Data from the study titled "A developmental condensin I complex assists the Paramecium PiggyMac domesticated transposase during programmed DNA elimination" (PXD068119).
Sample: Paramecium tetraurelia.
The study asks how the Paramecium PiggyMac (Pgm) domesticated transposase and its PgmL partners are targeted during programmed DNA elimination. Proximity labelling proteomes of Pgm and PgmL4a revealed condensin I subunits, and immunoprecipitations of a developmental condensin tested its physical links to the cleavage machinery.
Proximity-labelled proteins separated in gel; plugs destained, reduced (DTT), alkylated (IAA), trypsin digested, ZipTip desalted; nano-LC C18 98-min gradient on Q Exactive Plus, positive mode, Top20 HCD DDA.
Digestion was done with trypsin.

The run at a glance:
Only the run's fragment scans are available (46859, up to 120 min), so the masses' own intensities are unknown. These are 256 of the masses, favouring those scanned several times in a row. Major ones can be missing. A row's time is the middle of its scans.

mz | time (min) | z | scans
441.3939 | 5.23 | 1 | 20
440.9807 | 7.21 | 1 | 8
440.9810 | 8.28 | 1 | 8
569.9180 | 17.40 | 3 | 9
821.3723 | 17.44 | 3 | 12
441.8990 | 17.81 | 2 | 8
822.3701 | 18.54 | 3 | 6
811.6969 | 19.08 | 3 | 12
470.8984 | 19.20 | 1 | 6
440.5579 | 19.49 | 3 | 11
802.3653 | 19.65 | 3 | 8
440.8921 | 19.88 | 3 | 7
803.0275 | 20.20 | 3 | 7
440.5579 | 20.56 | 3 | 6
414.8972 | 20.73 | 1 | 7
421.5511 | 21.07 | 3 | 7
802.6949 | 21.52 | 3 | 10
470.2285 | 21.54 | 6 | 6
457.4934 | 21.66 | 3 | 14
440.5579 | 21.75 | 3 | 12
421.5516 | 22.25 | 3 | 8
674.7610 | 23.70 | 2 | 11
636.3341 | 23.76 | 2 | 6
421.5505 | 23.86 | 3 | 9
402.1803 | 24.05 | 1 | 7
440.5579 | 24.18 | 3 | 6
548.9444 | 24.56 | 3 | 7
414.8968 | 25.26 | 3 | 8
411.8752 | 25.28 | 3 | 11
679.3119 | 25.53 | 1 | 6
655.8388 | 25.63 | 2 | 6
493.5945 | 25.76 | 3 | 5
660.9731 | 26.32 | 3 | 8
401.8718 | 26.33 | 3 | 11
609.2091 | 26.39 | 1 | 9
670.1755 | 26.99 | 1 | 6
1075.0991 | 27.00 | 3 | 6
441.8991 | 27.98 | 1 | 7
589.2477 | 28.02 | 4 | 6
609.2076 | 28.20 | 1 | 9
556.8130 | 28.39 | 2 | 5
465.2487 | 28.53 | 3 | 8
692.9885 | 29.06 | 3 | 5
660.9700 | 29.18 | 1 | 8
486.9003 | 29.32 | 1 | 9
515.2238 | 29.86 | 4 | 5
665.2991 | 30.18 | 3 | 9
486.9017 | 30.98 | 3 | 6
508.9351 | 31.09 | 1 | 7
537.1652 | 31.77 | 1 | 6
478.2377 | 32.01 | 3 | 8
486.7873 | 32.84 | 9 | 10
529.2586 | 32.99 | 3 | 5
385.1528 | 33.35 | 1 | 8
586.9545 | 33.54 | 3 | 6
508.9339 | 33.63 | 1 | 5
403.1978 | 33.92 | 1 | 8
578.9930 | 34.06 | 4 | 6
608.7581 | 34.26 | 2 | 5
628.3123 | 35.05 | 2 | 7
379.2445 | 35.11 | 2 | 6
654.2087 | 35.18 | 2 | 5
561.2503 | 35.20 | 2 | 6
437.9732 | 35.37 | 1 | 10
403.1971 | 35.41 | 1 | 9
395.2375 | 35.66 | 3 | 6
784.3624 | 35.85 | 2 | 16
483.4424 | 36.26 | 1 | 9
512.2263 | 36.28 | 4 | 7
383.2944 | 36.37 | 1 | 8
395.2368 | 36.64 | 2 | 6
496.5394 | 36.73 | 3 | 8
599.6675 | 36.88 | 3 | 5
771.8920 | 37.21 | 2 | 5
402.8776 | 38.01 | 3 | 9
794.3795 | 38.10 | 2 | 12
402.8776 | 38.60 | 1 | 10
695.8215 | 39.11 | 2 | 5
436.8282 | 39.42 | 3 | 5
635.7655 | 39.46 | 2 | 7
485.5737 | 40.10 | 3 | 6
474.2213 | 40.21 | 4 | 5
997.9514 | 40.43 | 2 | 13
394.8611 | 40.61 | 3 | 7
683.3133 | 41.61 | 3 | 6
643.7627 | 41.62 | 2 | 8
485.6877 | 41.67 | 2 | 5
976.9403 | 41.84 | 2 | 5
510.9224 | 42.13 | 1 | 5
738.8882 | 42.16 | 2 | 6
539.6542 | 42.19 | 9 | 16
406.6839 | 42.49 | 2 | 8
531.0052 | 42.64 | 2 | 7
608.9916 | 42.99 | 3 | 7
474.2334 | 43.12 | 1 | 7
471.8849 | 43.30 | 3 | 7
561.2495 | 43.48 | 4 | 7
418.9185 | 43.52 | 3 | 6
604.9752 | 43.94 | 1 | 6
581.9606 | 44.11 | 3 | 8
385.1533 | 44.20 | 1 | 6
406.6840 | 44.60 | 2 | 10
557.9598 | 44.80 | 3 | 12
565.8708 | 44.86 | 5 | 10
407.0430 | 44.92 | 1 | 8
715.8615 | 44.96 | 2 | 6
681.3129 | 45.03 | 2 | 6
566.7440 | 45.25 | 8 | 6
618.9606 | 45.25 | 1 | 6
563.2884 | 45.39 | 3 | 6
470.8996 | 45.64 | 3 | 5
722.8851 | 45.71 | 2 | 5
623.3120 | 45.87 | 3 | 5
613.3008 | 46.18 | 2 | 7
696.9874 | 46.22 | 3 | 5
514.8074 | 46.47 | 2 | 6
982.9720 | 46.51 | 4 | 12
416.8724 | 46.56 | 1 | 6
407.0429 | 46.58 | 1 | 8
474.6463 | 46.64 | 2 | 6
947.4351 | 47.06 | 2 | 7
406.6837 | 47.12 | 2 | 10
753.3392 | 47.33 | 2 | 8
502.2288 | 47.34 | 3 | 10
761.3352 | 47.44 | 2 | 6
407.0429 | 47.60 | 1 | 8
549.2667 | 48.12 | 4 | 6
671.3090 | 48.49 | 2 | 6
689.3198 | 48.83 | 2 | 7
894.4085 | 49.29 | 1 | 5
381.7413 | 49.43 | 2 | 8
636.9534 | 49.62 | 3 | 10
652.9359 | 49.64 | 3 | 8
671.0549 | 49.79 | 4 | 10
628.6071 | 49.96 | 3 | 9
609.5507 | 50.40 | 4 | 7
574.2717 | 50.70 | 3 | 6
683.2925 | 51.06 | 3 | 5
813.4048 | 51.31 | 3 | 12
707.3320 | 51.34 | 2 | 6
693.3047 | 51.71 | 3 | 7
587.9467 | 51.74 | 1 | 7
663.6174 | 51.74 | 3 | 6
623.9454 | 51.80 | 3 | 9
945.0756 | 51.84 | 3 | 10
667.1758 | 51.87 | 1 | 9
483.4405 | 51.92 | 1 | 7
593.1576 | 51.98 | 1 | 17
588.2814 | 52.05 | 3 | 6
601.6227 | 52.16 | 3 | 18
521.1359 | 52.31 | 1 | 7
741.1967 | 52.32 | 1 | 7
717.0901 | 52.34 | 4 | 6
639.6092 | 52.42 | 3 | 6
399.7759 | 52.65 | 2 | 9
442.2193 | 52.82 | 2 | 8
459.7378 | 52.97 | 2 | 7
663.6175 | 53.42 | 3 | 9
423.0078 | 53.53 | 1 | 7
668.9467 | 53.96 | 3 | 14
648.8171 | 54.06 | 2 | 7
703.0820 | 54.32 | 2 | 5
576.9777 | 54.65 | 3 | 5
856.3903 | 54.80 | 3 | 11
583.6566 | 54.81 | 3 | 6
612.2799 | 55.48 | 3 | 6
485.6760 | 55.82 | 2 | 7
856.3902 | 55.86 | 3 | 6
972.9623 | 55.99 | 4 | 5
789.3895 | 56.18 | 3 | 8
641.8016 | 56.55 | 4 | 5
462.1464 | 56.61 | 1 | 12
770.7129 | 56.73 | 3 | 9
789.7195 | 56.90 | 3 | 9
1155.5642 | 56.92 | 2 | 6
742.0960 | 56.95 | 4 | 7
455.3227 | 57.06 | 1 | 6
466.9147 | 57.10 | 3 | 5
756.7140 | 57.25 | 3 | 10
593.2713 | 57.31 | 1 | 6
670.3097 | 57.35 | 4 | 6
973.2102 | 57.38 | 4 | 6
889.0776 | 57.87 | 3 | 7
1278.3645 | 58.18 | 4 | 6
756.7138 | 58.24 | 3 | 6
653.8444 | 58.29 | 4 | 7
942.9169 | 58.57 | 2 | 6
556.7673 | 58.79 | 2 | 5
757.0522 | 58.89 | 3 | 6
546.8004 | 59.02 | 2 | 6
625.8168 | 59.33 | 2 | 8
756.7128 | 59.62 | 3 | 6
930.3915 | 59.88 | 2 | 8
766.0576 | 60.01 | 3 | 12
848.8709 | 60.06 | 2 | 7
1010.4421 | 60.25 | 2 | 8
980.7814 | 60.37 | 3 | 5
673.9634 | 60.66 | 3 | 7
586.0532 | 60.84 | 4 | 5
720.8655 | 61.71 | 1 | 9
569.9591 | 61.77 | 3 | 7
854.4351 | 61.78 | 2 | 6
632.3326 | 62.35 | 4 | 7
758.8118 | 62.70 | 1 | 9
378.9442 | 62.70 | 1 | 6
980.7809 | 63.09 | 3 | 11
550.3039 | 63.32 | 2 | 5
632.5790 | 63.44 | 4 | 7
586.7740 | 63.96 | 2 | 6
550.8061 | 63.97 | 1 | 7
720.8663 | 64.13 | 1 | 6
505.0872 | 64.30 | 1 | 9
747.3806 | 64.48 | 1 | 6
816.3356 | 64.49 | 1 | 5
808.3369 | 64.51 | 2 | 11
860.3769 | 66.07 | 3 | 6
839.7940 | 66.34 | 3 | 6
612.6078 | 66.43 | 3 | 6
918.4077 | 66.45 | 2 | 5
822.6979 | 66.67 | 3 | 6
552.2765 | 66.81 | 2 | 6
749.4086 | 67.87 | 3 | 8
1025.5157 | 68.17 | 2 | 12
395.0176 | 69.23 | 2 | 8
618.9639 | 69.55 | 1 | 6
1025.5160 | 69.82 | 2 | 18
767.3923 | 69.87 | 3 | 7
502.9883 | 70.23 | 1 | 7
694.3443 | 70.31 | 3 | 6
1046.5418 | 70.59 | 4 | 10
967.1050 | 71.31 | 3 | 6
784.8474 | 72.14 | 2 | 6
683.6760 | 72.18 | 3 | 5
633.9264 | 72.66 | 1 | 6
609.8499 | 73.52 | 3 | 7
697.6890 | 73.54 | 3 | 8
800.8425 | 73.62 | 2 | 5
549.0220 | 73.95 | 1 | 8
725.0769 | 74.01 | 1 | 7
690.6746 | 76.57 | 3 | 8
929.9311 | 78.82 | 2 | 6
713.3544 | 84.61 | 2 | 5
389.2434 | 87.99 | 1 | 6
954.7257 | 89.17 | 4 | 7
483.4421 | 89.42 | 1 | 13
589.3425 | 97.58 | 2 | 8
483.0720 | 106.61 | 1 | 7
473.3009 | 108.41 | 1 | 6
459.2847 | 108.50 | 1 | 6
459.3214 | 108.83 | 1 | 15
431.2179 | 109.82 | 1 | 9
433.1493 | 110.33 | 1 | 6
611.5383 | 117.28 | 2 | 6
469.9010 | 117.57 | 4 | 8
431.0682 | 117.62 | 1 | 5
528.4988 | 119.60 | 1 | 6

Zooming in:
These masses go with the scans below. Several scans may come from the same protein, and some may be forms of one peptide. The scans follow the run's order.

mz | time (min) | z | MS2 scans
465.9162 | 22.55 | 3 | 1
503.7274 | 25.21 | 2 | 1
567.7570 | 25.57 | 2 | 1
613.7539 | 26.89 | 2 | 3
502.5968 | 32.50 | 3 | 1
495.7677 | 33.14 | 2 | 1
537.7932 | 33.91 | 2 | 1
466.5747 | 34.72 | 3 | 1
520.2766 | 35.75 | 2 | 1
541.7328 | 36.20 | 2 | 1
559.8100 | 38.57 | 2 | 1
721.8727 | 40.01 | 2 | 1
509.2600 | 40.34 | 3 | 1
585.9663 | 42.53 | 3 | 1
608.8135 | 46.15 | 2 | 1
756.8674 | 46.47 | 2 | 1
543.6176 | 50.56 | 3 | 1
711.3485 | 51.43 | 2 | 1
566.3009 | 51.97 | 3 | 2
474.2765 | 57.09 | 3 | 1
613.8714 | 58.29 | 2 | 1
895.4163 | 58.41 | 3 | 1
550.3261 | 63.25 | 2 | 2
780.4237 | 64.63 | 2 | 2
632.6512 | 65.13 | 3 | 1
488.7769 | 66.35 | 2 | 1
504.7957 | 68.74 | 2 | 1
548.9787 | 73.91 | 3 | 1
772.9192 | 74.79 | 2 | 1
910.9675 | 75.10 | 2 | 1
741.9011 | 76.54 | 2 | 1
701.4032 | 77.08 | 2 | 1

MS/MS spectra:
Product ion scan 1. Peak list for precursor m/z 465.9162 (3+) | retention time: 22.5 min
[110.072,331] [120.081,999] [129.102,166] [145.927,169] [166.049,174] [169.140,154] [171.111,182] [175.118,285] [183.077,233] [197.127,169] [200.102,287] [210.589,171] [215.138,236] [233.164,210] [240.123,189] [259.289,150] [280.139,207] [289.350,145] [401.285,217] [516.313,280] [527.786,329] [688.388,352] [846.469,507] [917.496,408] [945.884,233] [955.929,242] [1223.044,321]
Sequence: AQAAHASATADLIR [99%]
From: Uncharacterized protein (GSPATT00034697001, A0C352)
Ions assigned: y1 (175.118); y3 (401.285); y4 (516.313); y6 (688.388); y8 (846.469); y9 (917.496); y10++ (527.786); b2 (200.102); b5++ (240.123); b2-NH3 (183.077); internal-AAH (280.139); immonium H (110.072)

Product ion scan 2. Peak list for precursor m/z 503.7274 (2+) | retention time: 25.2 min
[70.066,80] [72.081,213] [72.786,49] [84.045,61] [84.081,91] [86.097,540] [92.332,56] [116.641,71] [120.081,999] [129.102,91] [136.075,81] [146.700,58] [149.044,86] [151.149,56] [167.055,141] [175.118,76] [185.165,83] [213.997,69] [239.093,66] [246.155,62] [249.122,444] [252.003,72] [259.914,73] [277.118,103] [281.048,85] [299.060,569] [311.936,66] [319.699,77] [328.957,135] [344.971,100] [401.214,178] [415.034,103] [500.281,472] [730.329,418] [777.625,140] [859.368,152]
Sequence: FEDDVPER [99%]
From: a variant or close relative of Plectin/eS10 N-terminal domain-containing protein (GSPATT00011063001, A0CXB4)
Ions assigned: y1 (175.118); y3 (401.214); y4 (500.281); y6 (730.329); y7 (859.368); b2 (277.118); a2 (249.122); immonium P (70.066); immonium V (72.081); immonium E-H2O (84.045); immonium F (120.081)

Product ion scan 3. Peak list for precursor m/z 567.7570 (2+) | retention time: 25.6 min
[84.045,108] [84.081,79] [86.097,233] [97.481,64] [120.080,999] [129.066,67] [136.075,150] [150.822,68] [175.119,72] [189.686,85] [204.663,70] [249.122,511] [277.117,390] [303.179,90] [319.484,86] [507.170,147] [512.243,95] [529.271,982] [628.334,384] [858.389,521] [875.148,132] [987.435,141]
Sequence: FEDDVPEQR [99%]
From: Plectin/eS10 N-terminal domain-containing protein (GSPATT00011063001, A0CXB4)
Ions assigned: y1 (175.119); y2 (303.179); y4 (529.271); y5 (628.334); y7 (858.389); y8 (987.435); b2 (277.117); b4 (507.170); y4-NH3 (512.243); a2 (249.122); immonium E-H2O (84.045); immonium F (120.080)

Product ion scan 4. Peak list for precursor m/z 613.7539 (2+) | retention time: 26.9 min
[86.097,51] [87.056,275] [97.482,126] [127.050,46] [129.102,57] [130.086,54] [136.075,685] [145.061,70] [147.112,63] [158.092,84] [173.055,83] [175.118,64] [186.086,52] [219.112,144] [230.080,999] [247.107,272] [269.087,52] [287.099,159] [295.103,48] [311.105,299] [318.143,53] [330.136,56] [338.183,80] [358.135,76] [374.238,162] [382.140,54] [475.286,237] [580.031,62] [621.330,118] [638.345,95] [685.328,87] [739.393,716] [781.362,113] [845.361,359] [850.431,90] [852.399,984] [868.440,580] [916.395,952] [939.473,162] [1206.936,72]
Sequence: YM[Oxidation]AC[Carbamidomethyl]SM[Oxidation]LYR [99%]
From: Tubulin alpha chain (alphaPT2, Q94713)
Ions assigned: y1 (175.118); y2 (338.183); y5 (685.328); y6 (845.361); y7 (916.395); b2 (311.105); b3 (382.140); y1-NH3 (158.092); y5-CH4SO (621.330); y6-CH4SO (781.362); y7-CH4SO (852.399); b2-CH4SO (247.107); b3-CH4SO (318.143); immonium L/I (86.097); immonium Y (136.075)

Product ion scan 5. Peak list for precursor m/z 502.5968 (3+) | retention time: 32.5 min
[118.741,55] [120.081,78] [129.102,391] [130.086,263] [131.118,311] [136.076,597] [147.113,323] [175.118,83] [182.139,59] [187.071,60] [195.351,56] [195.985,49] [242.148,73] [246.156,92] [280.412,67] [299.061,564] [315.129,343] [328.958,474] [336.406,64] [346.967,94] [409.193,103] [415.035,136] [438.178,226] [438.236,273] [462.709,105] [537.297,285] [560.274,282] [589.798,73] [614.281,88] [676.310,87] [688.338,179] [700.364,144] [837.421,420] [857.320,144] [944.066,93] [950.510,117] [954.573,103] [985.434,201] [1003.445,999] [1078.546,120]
Sequence: IQGEQLHYVAGYK [99%]
From: SP-RING-type domain-containing protein (GSPATT00027474001, A0EIK4)
Ions assigned: y1 (147.113); y4 (438.236); y5 (537.297); y6 (700.364); y7 (837.421); y8 (950.510); b2 (242.148); y1-H2O (129.102); y1-NH3 (130.086); y12-NH3++ (688.338); b11-H2O++ (589.798); internal-QGE (315.129); immonium Y (136.076)

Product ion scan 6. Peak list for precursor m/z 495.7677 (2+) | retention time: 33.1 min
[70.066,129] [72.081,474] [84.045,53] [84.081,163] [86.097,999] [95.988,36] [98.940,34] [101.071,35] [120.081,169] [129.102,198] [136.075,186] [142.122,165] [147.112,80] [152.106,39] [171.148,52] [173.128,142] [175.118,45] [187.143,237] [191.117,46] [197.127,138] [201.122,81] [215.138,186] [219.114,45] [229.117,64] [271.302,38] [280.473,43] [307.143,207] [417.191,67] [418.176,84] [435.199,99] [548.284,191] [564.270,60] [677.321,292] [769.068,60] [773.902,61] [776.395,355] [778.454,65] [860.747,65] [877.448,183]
Sequence: LTVELQC[Carbamidomethyl]K [99%]
From: Uncharacterized protein (GSPATT00036959001, A0CBK9)
Ions assigned: y1 (147.112); y2 (307.143); y3 (435.199); y4 (548.284); y5 (677.321); y6 (776.395); y7 (877.448); b2 (215.138); y1-H2O (129.102); y3-H2O (417.191); y3-NH3 (418.176); b2-H2O (197.127); a2 (187.143); internal-TV-CO (173.128); internal-TV (201.122); internal-VE (229.117); immonium V (72.081); immonium E-H2O (84.045); immonium K-NH3 (84.081); immonium L/I (86.097); immonium Q (101.071)

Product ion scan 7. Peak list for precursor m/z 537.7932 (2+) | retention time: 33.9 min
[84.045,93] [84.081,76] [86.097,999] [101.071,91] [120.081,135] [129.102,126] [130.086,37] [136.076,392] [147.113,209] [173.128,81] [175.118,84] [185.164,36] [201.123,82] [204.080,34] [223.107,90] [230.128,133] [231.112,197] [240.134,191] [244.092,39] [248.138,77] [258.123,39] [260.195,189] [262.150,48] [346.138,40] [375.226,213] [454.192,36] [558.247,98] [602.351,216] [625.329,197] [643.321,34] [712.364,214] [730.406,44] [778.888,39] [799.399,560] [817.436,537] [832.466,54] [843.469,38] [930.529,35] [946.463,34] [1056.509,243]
Sequence: GSLSQNIDIK [99%]
From: Uncharacterized protein (GSPATT00013286001, A0D453)
Ions assigned: y1 (147.113); y2 (260.195); y3 (375.226); y5 (602.351); y6 (730.406); y7 (817.436); y8 (930.529); y1-H2O (129.102); y1-NH3 (130.086); b3-H2O (240.134); internal-SL-CO (173.128); internal-SL (201.123); immonium Q-NH3 (84.045); immonium K-NH3 (84.081); immonium L/I (86.097); immonium Q (101.071)

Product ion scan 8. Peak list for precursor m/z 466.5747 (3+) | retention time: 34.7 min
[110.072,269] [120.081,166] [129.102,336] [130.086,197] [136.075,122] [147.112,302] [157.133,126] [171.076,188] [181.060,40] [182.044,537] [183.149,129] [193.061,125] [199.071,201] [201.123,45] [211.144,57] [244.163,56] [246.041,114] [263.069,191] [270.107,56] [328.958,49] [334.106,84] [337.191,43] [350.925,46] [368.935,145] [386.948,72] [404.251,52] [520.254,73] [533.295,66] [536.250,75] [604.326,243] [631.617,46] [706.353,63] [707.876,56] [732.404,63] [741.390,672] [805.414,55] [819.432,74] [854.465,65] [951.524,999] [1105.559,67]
Sequence: DM[Oxidation]ALPLHAETGVK [99%]
From: Plectin/eS10 N-terminal domain-containing protein (GSPATT00011063001, A0CXB4)
Ions assigned: y1 (147.112); y4 (404.251); y5 (533.295); y6 (604.326); y7 (741.390); y8 (854.465); y9 (951.524); b2 (263.069); b3 (334.106); y1-H2O (129.102); y1-NH3 (130.086); b2-CH4SO (199.071); b3-CH4SO (270.107); internal-LP-CO (183.149); internal-LP (211.144); immonium H (110.072)

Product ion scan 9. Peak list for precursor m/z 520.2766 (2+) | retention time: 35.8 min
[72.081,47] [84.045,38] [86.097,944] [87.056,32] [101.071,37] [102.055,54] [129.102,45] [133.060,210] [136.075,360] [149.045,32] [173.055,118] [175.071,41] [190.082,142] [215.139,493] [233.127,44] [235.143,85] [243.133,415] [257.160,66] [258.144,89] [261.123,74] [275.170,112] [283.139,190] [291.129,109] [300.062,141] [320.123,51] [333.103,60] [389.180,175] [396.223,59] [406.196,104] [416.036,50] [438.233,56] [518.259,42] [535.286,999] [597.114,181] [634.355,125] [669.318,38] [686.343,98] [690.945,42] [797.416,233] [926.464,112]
Sequence: IEYVPYQK [99%]
From: EPI41 protein (EPI41, Q3SDH2)
Ions assigned: y2 (275.170); y3 (438.233); y4 (535.286); y5 (634.355); y6 (797.416); y7 (926.464); b2 (243.133); b3 (406.196); y1-H2O (129.102); y2-H2O (257.160); y2-NH3 (258.144); y4-NH3 (518.259); a2 (215.139); internal-PY-CO (233.127); internal-PY (261.123); internal-PYQ (389.180); immonium V (72.081); immonium E-H2O (84.045); immonium L/I (86.097); immonium Q (101.071); immonium E (102.055); immonium Y (136.075)

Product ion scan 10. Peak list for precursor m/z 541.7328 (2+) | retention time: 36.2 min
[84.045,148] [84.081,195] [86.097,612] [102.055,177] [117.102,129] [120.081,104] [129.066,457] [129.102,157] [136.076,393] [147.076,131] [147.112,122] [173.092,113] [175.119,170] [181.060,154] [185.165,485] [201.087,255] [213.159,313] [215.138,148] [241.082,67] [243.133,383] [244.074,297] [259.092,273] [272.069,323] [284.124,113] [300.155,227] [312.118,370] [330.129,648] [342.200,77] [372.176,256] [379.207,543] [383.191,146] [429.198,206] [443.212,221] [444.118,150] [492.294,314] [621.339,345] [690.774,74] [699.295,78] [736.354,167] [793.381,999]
Sequence: EC[Carbamidomethyl]GDELGFR [99%]
From: Uncharacterized protein (GSPATT00034697001, A0C352)
Ions assigned: y1 (175.119); y3 (379.207); y4 (492.294); y5 (621.339); y6 (736.354); y7 (793.381); b2-H2O (272.069); b4-H2O (444.118); a1 (102.055); internal-ELG (300.155); immonium E-H2O (84.045); immonium L/I (86.097); immonium F (120.081)

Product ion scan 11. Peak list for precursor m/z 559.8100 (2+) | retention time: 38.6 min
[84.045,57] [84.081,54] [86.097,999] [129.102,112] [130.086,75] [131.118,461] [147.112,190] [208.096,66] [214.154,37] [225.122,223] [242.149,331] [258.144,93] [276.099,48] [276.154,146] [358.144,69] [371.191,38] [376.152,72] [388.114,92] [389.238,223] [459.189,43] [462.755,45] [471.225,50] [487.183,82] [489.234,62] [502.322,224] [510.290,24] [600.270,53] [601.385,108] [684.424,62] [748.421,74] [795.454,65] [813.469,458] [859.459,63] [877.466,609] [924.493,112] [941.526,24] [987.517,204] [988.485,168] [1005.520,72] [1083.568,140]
Sequence: LQEM[Oxidation]VLLEK [99%]
From: SP-RING-type domain-containing protein (GSPATT00027474001, A0EIK4)
Ions assigned: y1 (147.112); y2 (276.154); y3 (389.238); y4 (502.322); y5 (601.385); y6 (748.421); y7 (877.466); y8 (1005.520); b2 (242.149); b3 (371.191); y1-H2O (129.102); y1-NH3 (130.086); y2-H2O (258.144); y6-CH4SO (684.424); y7-CH4SO (813.469); y7-H2O (859.459); y8-CH4SO (941.526); y8-H2O (987.517); b2-NH3 (225.122); b5-NH3 (600.270); a2 (214.154); internal-EM[Oxidation]V-H2O (358.144); internal-EM[Oxidation]V (376.152); internal-EM[Oxidation]VL (489.234); immonium E-H2O (84.045); immonium K-NH3 (84.081); immonium L/I (86.097)

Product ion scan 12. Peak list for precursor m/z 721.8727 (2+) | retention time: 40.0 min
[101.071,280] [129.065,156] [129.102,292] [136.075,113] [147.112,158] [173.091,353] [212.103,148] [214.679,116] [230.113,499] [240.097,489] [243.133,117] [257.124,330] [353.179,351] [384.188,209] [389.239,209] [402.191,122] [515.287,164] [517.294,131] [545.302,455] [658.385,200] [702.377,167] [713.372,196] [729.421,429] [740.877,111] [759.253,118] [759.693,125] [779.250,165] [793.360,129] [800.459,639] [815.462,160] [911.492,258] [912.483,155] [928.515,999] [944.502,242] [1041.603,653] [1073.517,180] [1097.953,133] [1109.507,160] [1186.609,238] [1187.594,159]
Sequence: QQLEEINAQIEK [90%]
From: WH2 domain-containing protein (GSPATT00009881001, A0CS42)
Ions assigned: y1 (147.112); y3 (389.239); y4 (517.294); y6 (702.377); y7 (815.462); y8 (944.502); b2 (257.124); y1-H2O (129.102); b2-NH3 (240.097); b3-NH3 (353.179); a1 (101.071); prec-NH3++ (713.372)

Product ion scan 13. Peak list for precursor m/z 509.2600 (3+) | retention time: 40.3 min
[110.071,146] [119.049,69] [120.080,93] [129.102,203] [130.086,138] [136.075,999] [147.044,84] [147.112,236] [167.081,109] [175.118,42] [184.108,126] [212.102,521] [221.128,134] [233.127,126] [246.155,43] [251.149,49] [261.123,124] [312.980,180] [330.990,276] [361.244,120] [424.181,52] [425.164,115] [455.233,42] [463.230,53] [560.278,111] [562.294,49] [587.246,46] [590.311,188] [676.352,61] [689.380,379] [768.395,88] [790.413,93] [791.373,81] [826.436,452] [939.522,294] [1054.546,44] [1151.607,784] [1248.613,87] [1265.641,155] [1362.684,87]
Sequence: YPNPDIHVNDTLK [99%]
From: 40S ribosomal protein S4 (GSPATT00027576001, A0BDD1)
Ions assigned: y1 (147.112); y3 (361.244); y5 (590.311); y6 (689.380); y7 (826.436); y8 (939.522); y9 (1054.546); y10 (1151.607); y11 (1265.641); y12 (1362.684); b2 (261.123); b5 (587.246); y1-H2O (129.102); y1-NH3 (130.086); y11-NH3 (1248.613); a2 (233.127); internal-PN-CO (184.108); internal-PN (212.102); internal-IH (251.149); internal-PNPD (424.181); internal-PDIH (463.230); internal-PDIHV (562.294); immonium H (110.071); immonium Y (136.075)

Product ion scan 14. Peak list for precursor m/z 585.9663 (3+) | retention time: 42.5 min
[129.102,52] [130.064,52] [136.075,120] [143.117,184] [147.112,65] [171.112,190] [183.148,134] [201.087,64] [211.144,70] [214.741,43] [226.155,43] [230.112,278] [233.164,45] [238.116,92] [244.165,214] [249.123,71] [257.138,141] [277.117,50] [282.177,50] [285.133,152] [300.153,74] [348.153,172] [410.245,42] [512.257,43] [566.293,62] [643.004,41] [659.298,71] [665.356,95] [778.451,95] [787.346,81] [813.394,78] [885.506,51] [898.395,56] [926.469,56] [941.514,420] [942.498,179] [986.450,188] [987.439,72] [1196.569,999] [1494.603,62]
Sequence: VAEFIPLAQQSC[Carbamidomethyl]QHK [99%]
From: SP-RING-type domain-containing protein (GSPATT00027474001, A0EIK4)
Ions assigned: y1 (147.112); y5 (659.298); y6 (787.346); y8 (986.450); y10 (1196.569); b2 (171.112); b3 (300.153); y1-H2O (129.102); a2 (143.117); internal-PLA (282.177); internal-AEF (348.153)

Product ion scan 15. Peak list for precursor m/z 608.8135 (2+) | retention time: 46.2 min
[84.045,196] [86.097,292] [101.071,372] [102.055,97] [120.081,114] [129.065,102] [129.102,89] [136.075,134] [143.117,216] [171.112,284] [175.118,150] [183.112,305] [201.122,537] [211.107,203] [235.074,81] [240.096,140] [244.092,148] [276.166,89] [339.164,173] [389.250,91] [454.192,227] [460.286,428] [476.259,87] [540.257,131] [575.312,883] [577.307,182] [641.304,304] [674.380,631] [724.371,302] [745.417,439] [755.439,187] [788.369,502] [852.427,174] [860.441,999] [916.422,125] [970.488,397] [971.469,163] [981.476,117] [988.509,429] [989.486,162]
Sequence: EVQDAVDALTR [99%]
From: Uncharacterized protein (GSPATT00034697001, A0C352)
Ions assigned: y1 (175.118); y2 (276.166); y3 (389.250); y4 (460.286); y5 (575.312); y6 (674.380); y7 (745.417); y8 (860.441); y9 (988.509); y9-H2O (970.488); y9-NH3 (971.469); b2-H2O (211.107); b3-H2O (339.164); b4-H2O (454.192); a1 (102.055); a2 (201.122); internal-AV-CO (143.117); internal-AV (171.112); internal-QD (244.092); immonium E-H2O (84.045); immonium L/I (86.097); immonium Q (101.071)

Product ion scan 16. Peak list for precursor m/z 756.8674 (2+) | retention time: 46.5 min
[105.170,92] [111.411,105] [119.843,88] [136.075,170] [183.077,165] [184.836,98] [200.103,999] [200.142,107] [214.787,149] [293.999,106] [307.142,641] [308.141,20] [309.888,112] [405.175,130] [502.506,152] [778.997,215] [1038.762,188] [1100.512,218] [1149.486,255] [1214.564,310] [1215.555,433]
Sequence: AQVNQFQNYIC[Carbamidomethyl]K [90%]
From: Uncharacterized protein (GSPATT00036959001, A0CBK9)
Ions assigned: y2 (307.142); y8 (1100.512); y9 (1214.564); b2 (200.103); b2-NH3 (183.077); immonium Y (136.075)

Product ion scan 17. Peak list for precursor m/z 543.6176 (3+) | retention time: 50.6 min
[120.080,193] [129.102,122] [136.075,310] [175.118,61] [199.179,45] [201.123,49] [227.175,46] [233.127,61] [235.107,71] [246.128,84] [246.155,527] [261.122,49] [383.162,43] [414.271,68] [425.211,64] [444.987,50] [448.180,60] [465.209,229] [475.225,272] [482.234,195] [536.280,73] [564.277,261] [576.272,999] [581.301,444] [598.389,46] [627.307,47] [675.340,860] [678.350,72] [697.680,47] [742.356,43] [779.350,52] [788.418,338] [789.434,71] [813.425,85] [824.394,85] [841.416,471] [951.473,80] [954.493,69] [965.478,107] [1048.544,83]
Sequence: VGPNNVPYIVTNDAR [99%]
From: 40S ribosomal protein S4 (GSPATT00027576001, A0BDD1)
Ions assigned: y1 (175.118); y2 (246.155); y4 (475.225); y5 (576.272); y6 (675.340); y7 (788.418); y9 (1048.544); b5 (482.234); b6 (581.301); b7 (678.350); b8 (841.416); b9 (954.493); b5-NH3 (465.209); b6-NH3 (564.277); b8-NH3 (824.394); a2 (129.102); a8 (813.425); internal-VT (201.123); internal-PY-CO (233.127); internal-PY (261.122); internal-PNNV (425.211); immonium Y (136.075)

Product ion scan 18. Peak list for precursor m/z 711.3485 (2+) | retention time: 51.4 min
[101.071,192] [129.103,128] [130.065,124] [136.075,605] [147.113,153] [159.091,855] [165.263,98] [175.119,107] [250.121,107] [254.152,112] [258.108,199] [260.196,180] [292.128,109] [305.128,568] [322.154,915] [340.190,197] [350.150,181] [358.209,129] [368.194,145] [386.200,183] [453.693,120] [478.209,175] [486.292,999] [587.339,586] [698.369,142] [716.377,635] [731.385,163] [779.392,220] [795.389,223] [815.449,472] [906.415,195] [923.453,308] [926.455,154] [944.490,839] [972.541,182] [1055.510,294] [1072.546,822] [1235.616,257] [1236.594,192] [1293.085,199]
Sequence: WYQEVETPELK [99%]
From: Uncharacterized protein (GSPATT00033997001, A0C154)
Ions assigned: y1 (147.113); y2 (260.196); y4 (486.292); y5 (587.339); y6 (716.377); y7 (815.449); y8 (944.490); y9 (1072.546); y10 (1235.616); b2 (350.150); b3 (478.209); y1-H2O (129.103); y6-H2O (698.369); y9-NH3 (1055.510); a2 (322.154); internal-QE (258.108); internal-YQ (292.128); immonium Q (101.071); immonium Y (136.075); immonium W (159.091)

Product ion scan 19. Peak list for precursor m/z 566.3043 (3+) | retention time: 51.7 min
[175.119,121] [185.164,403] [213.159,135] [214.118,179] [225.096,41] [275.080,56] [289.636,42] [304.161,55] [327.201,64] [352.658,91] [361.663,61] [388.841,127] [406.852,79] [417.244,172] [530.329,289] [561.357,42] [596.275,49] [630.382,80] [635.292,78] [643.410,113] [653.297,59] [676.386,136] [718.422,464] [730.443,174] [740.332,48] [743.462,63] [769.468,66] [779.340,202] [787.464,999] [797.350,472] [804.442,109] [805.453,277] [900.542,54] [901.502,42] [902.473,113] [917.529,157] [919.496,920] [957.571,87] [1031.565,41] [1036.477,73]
Sequence: HSVGGGTGSGLGSLLLER [99%]
From: Tubulin alpha chain (alphaPT2, Q94713)
Ions assigned: y1 (175.119); y2 (304.161); y3 (417.244); y4 (530.329); y5 (643.410); y6 (730.443); y7 (787.464); y8 (900.542); y9 (957.571); b2 (225.096); b7 (596.275); b8 (653.297); b9 (740.332); b10 (797.350); b7-H2O++ (289.636); b8-H2O (635.292); b9-H2O++ (361.663); b10-H2O (779.340); b13-H2O (1036.477); internal-VGG (214.118)

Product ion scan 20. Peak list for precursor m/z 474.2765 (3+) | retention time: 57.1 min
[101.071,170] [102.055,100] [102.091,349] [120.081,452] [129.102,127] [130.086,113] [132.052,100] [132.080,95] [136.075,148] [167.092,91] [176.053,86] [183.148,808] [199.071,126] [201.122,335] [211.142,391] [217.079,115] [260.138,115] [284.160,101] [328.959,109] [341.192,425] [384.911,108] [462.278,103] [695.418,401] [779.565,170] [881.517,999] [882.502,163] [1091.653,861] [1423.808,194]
Sequence: ESIPLSVILQH[Carbamidomethyl]K [40%]
From: 40S ribosomal protein S4 (GSPATT00027576001, A0BDD1), if the peptide is right
Ions assigned: y2 (341.192); y5 (695.418); y7 (881.517); y9 (1091.653); b2 (217.079); y1-H2O (129.102); y1-NH3 (130.086); b2-H2O (199.071); a1 (102.055); internal-IP-CO (183.148); internal-SI (201.122); internal-IP (211.142); immonium Q (101.071)

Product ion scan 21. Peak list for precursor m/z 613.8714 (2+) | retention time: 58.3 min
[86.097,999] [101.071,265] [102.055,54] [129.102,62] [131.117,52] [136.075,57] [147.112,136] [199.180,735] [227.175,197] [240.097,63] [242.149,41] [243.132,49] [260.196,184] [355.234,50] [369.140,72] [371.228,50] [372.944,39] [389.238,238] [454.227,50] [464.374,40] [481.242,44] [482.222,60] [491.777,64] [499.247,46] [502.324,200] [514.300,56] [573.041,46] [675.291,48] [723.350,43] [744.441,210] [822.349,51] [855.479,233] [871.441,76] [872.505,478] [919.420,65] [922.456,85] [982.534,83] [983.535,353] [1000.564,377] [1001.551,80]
Sequence: LLQQEIIELK [99%]
From: Uncharacterized protein (GSPATT00036959001, A0CBK9)
Ions assigned: y1 (147.112); y2 (260.196); y3 (389.238); y4 (502.324); y6 (744.441); y7 (872.505); y8 (1000.564); b2 (227.175); b3 (355.234); y1-H2O (129.102); y3-H2O (371.228); y7-NH3 (855.479); y8-NH3 (983.535); y8-H2O++ (491.777); a2 (199.180); internal-LQ (242.149); internal-EI (243.132); internal-LQQE (499.247); immonium L/I (86.097); immonium Q (101.071); immonium E (102.055)

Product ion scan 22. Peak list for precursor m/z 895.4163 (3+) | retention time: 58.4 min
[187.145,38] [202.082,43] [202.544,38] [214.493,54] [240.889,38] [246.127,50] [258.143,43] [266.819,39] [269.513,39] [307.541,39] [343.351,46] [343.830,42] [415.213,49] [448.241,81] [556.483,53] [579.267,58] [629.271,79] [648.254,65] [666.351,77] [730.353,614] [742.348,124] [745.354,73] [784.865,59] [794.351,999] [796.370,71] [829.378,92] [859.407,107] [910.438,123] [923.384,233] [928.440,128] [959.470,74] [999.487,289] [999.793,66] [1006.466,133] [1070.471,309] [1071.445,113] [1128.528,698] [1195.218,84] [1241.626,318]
Sequence: AYHEQLSVAEITNSAFEPANM[Oxidation]M[Oxidation]AK [90%]
From: Tubulin alpha chain (alphaPT2, Q94713)
Ions assigned: y7 (794.351); y8 (923.384); y9 (1070.471); b5 (629.271); b6 (742.348); b7 (829.378); b8 (928.440); b9 (999.487); b10 (1128.528); b11 (1241.626); y7-CH4SO (730.353); y9-CH4SO (1006.466); b8-H2O (910.438); internal-NS (202.082); internal-SVA (258.143)

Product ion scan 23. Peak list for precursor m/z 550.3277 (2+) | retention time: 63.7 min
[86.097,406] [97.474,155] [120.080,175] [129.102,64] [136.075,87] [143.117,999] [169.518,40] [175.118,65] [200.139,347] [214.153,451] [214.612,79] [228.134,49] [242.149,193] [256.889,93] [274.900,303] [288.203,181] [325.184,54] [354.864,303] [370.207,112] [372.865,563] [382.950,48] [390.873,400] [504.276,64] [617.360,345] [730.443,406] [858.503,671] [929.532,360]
Sequence: IQQITDLIR [85%]
From: SMP-LTD domain-containing protein (GSPATT00012622001, A0D249)
Ions assigned: y1 (175.118); y2 (288.203); y5 (617.360); y6 (730.443); y7 (858.503); b2 (242.149); b3 (370.207); a2 (214.153); immonium L/I (86.097)

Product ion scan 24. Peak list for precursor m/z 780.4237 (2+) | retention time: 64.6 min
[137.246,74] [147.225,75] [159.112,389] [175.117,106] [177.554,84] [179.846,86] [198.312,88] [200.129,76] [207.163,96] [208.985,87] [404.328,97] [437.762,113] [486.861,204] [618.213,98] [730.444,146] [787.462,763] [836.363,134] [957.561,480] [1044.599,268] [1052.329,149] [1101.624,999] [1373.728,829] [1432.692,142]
Relative to scan 19, the neutral mass is about 137.06 Da lighter. The peaks in common include that scan's y1, y6, y7 and y9.
Sequence: SVGGGTGSGLGSLLLER [90%]
From: Tubulin alpha chain (alphaPT2, Q94713)
Ions assigned: y1 (175.117); y6 (730.444); y7 (787.462); y9 (957.561); y10 (1044.599); y11 (1101.624); y15 (1373.728); a2 (159.112)

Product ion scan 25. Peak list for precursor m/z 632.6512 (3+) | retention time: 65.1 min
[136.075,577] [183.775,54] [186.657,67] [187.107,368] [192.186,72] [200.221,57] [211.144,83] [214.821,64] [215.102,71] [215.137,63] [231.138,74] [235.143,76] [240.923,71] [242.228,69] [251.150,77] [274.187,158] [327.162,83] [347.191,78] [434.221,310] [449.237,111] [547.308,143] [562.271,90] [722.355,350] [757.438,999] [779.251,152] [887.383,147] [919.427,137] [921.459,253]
Sequence: IHFM[Oxidation]LC[Carbamidomethyl]SYAPIISAEK [90%]
From: Tubulin alpha chain (alphaPT2, Q94713)
Ions assigned: y3 (347.191); y4 (434.221); y5 (547.308); y7 (757.438); b2 (251.150); b7-H2O (887.383); internal-PI (211.144); immonium Y (136.075)

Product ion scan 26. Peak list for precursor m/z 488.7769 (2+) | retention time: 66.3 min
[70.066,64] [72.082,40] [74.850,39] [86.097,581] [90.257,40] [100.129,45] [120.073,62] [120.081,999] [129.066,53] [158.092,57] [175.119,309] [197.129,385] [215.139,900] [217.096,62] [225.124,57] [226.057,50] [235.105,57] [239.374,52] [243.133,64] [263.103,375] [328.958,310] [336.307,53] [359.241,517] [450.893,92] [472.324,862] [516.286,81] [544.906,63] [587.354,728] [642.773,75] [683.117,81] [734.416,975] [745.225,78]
Sequence: EIFDLAIR [99%]
From: Uncharacterized protein (GSPATT00033997001, A0C154)
Ions assigned: y1 (175.119); y3 (359.241); y4 (472.324); y5 (587.354); y6 (734.416); b2 (243.133); y1-NH3 (158.092); b2-H2O (225.124); a2 (215.139); internal-FD (263.103); immonium L/I (86.097); immonium F (120.081)

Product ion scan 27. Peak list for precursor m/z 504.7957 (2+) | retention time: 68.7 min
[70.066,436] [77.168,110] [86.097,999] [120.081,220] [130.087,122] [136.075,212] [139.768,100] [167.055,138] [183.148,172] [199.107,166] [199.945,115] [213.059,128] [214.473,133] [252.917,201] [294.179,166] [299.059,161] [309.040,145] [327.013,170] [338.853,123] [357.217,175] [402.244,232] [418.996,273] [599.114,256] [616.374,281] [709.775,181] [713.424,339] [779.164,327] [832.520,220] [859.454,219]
Sequence: [Gln->pyro-Glu]-QALPTIINR [90%]
From: SP-RING-type domain-containing protein (GSPATT00027474001, A0EIK4)
Ions assigned: y3 (402.244); y5 (616.374); y6 (713.424); y6++ (357.217); immonium P (70.066); immonium L/I (86.097)

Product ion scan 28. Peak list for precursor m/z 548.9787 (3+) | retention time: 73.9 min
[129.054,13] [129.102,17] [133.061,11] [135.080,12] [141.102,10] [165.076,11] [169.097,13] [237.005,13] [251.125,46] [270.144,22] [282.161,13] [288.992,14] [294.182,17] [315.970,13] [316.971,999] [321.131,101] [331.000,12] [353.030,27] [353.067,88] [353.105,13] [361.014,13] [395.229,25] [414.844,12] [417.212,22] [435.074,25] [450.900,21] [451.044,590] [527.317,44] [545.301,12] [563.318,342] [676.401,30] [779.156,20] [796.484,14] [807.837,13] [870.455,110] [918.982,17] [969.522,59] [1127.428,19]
Sequence: DKLGIVEDVIPATFK [90%]
From: Plectin/eS10 N-terminal domain-containing protein (GSPATT00011063001, A0CXB4)
Ions assigned: y2 (294.182); y3 (395.229); y5 (563.318); y5++ (282.161); y6 (676.401); b5 (527.317); b8 (870.455); b9 (969.522); y1-H2O (129.102); y5-H2O (545.301); internal-PAT (270.144); internal-PATF (417.212)

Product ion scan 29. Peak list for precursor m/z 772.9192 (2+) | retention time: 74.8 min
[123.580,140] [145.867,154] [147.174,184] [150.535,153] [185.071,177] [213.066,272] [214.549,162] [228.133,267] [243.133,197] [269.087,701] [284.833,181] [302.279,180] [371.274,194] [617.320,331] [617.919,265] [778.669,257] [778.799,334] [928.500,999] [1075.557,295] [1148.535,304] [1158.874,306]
Sequence: ELLNFPTLAVENGK [90%]
From: Large ribosomal subunit protein uL3m (GSPATT00016217001, A0DEC4)
Ions assigned: y10 (1075.557); b2 (243.133); b5 (617.320); b8 (928.500)

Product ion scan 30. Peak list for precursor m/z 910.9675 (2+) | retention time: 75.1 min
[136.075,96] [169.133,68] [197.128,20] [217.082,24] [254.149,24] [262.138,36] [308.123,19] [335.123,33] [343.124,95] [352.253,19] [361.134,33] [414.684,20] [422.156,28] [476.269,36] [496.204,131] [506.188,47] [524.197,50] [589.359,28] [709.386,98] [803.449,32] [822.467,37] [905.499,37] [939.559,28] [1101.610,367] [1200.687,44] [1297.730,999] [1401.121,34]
Sequence: TDSGYPVGLQDVITIDK [99%]
From: 40S ribosomal protein S4 (GSPATT00027576001, A0BDD1)
Ions assigned: y2 (262.138); y4 (476.269); y5 (589.359); y7 (803.449); y10 (1101.610); y11 (1200.687); y12 (1297.730); b2 (217.082); b4 (361.134); b5 (524.197); b4-H2O (343.124); b5-H2O (506.188); a5 (496.204); internal-PV-CO (169.133); internal-PV (197.128); internal-PVG (254.149); internal-SGY (308.123); immonium Y (136.075)

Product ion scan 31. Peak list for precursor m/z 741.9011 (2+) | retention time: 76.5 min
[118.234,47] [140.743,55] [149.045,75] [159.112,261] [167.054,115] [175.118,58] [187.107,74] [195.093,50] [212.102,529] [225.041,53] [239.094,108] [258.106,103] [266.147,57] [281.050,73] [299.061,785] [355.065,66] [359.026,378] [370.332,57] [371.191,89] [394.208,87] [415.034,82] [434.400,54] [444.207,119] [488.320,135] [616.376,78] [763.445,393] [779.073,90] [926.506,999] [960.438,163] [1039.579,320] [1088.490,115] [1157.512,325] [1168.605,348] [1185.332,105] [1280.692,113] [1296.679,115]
Sequence: SVQELYFQSLLR [99%]
From: SP-RING-type domain-containing protein (GSPATT00027474001, A0EIK4)
Ions assigned: y1 (175.118); y4 (488.320); y5 (616.376); y6 (763.445); y7 (926.506); y8 (1039.579); y10 (1296.679); b2 (187.107); b4 (444.207); a2 (159.112); internal-QEL (371.191)

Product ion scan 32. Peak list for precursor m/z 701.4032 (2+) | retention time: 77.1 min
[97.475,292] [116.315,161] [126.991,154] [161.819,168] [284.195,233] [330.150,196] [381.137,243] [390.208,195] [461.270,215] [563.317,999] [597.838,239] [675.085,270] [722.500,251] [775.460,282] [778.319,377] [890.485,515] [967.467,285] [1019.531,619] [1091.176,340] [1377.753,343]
Sequence: LGIVEDVIPATFK [90%]
From: Plectin/eS10 N-terminal domain-containing protein (GSPATT00011063001, A0CXB4)
Ions assigned: y5 (563.317); y7 (775.460); y8 (890.485); y9 (1019.531); b3 (284.195)

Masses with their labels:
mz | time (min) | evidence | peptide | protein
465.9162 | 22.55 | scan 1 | AQAAHASATADLIR | Uncharacterized protein (A0C352)
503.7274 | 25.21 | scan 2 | FEDDVPER | a variant or close relative of Plectin/eS10 N-terminal domain-containing protein (A0CXB4)
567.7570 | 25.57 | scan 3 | FEDDVPEQR | Plectin/eS10 N-terminal domain-containing protein (A0CXB4)
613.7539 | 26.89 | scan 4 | YM[Oxidation]AC[Carbamidomethyl]SM[Oxidation]LYR | alphaPT2
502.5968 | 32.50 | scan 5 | IQGEQLHYVAGYK | SP-RING-type domain-containing protein (A0EIK4)
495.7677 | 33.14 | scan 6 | LTVELQC[Carbamidomethyl]K | Uncharacterized protein (A0CBK9)
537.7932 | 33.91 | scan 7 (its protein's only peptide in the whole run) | GSLSQNIDIK | Uncharacterized protein (A0D453) (rests on one peptide)
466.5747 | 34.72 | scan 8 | DM[Oxidation]ALPLHAETGVK | Plectin/eS10 N-terminal domain-containing protein (A0CXB4)
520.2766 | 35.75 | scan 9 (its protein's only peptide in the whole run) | IEYVPYQK | EPI41 (rests on one peptide)
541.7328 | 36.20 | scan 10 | EC[Carbamidomethyl]GDELGFR | Uncharacterized protein (A0C352)
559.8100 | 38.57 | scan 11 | LQEM[Oxidation]VLLEK | SP-RING-type domain-containing protein (A0EIK4)
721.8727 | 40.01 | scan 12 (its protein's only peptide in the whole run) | QQLEEINAQIEK | WH2 domain-containing protein (A0CS42) (rests on one peptide)
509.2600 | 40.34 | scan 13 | YPNPDIHVNDTLK | 40S ribosomal protein S4 (A0BDD1)
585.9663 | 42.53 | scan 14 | VAEFIPLAQQSC[Carbamidomethyl]QHK | SP-RING-type domain-containing protein (A0EIK4)
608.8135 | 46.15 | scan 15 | EVQDAVDALTR | Uncharacterized protein (A0C352)
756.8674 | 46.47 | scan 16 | AQVNQFQNYIC[Carbamidomethyl]K | Uncharacterized protein (A0CBK9)
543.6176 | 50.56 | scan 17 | VGPNNVPYIVTNDAR | 40S ribosomal protein S4 (A0BDD1)
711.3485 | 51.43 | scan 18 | WYQEVETPELK | Uncharacterized protein (A0C154)
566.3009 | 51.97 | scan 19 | HSVGGGTGSGLGSLLLER | alphaPT2
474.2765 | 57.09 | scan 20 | ESIPLSVILQH[Carbamidomethyl]K (only a guess) | 40S ribosomal protein S4 (A0BDD1), if the peptide is right
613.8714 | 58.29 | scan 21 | LLQQEIIELK | Uncharacterized protein (A0CBK9)
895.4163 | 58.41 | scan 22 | AYHEQLSVAEITNSAFEPANM[Oxidation]M[Oxidation]AK | alphaPT2
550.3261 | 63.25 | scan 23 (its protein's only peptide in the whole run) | IQQITDLIR | SMP-LTD domain-containing protein (A0D249) (rests on one peptide)
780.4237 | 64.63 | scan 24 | SVGGGTGSGLGSLLLER | alphaPT2
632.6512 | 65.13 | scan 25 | IHFM[Oxidation]LC[Carbamidomethyl]SYAPIISAEK | alphaPT2
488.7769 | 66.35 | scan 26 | EIFDLAIR | Uncharacterized protein (A0C154)
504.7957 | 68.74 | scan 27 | [Gln->pyro-Glu]-QALPTIINR | SP-RING-type domain-containing protein (A0EIK4)
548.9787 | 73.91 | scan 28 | DKLGIVEDVIPATFK | Plectin/eS10 N-terminal domain-containing protein (A0CXB4)
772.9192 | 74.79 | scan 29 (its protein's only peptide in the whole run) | ELLNFPTLAVENGK | Large ribosomal subunit protein uL3m (A0DEC4) (rests on one peptide)
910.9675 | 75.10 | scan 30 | TDSGYPVGLQDVITIDK | 40S ribosomal protein S4 (A0BDD1)
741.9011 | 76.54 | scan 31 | SVQELYFQSLLR | SP-RING-type domain-containing protein (A0EIK4)
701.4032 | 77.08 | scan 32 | LGIVEDVIPATFK | Plectin/eS10 N-terminal domain-containing protein (A0CXB4)

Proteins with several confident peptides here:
- Scans 1, 10 and 15: 3 peptides of Uncharacterized protein (GSPATT00034697001, A0C352). These scans cover residues 55-63, 66-76 and 84-97 of its 363 residues.
- Scans 2, 3, 8, 28 and 32: 5 peptides of Plectin/eS10 N-terminal domain-containing protein (GSPATT00011063001, A0CXB4) or of its close relatives.
- Scans 4, 19, 22, 24 and 25: 5 peptides of Tubulin alpha chain (alphaPT2, Q94713). These scans cover residues 139-156, 265-304 and 312-320 of its 449 residues.
- Scans 5, 11, 14, 27 and 31: 5 peptides of SP-RING-type domain-containing protein (GSPATT00027474001, A0EIK4). These scans cover residues 22-30, 52-63, 97-105, 283-297 and 332-344 of its 675 residues.
- Scans 6, 16 and 21: 3 peptides of Uncharacterized protein (GSPATT00036959001, A0CBK9). These scans cover residues 37-48, 187-194 and 229-238 of its 244 residues.
- Scans 13, 17 and 30: 3 peptides of 40S ribosomal protein S4 (GSPATT00027576001, A0BDD1). These scans cover residues 107-123, 160-174 and 178-190 of its 292 residues. Scan 20 may belong here too.
- Scans 18 and 26: 2 peptides of Uncharacterized protein (GSPATT00033997001, A0C154). These scans cover residues 96-106 and 157-164 of its 191 residues.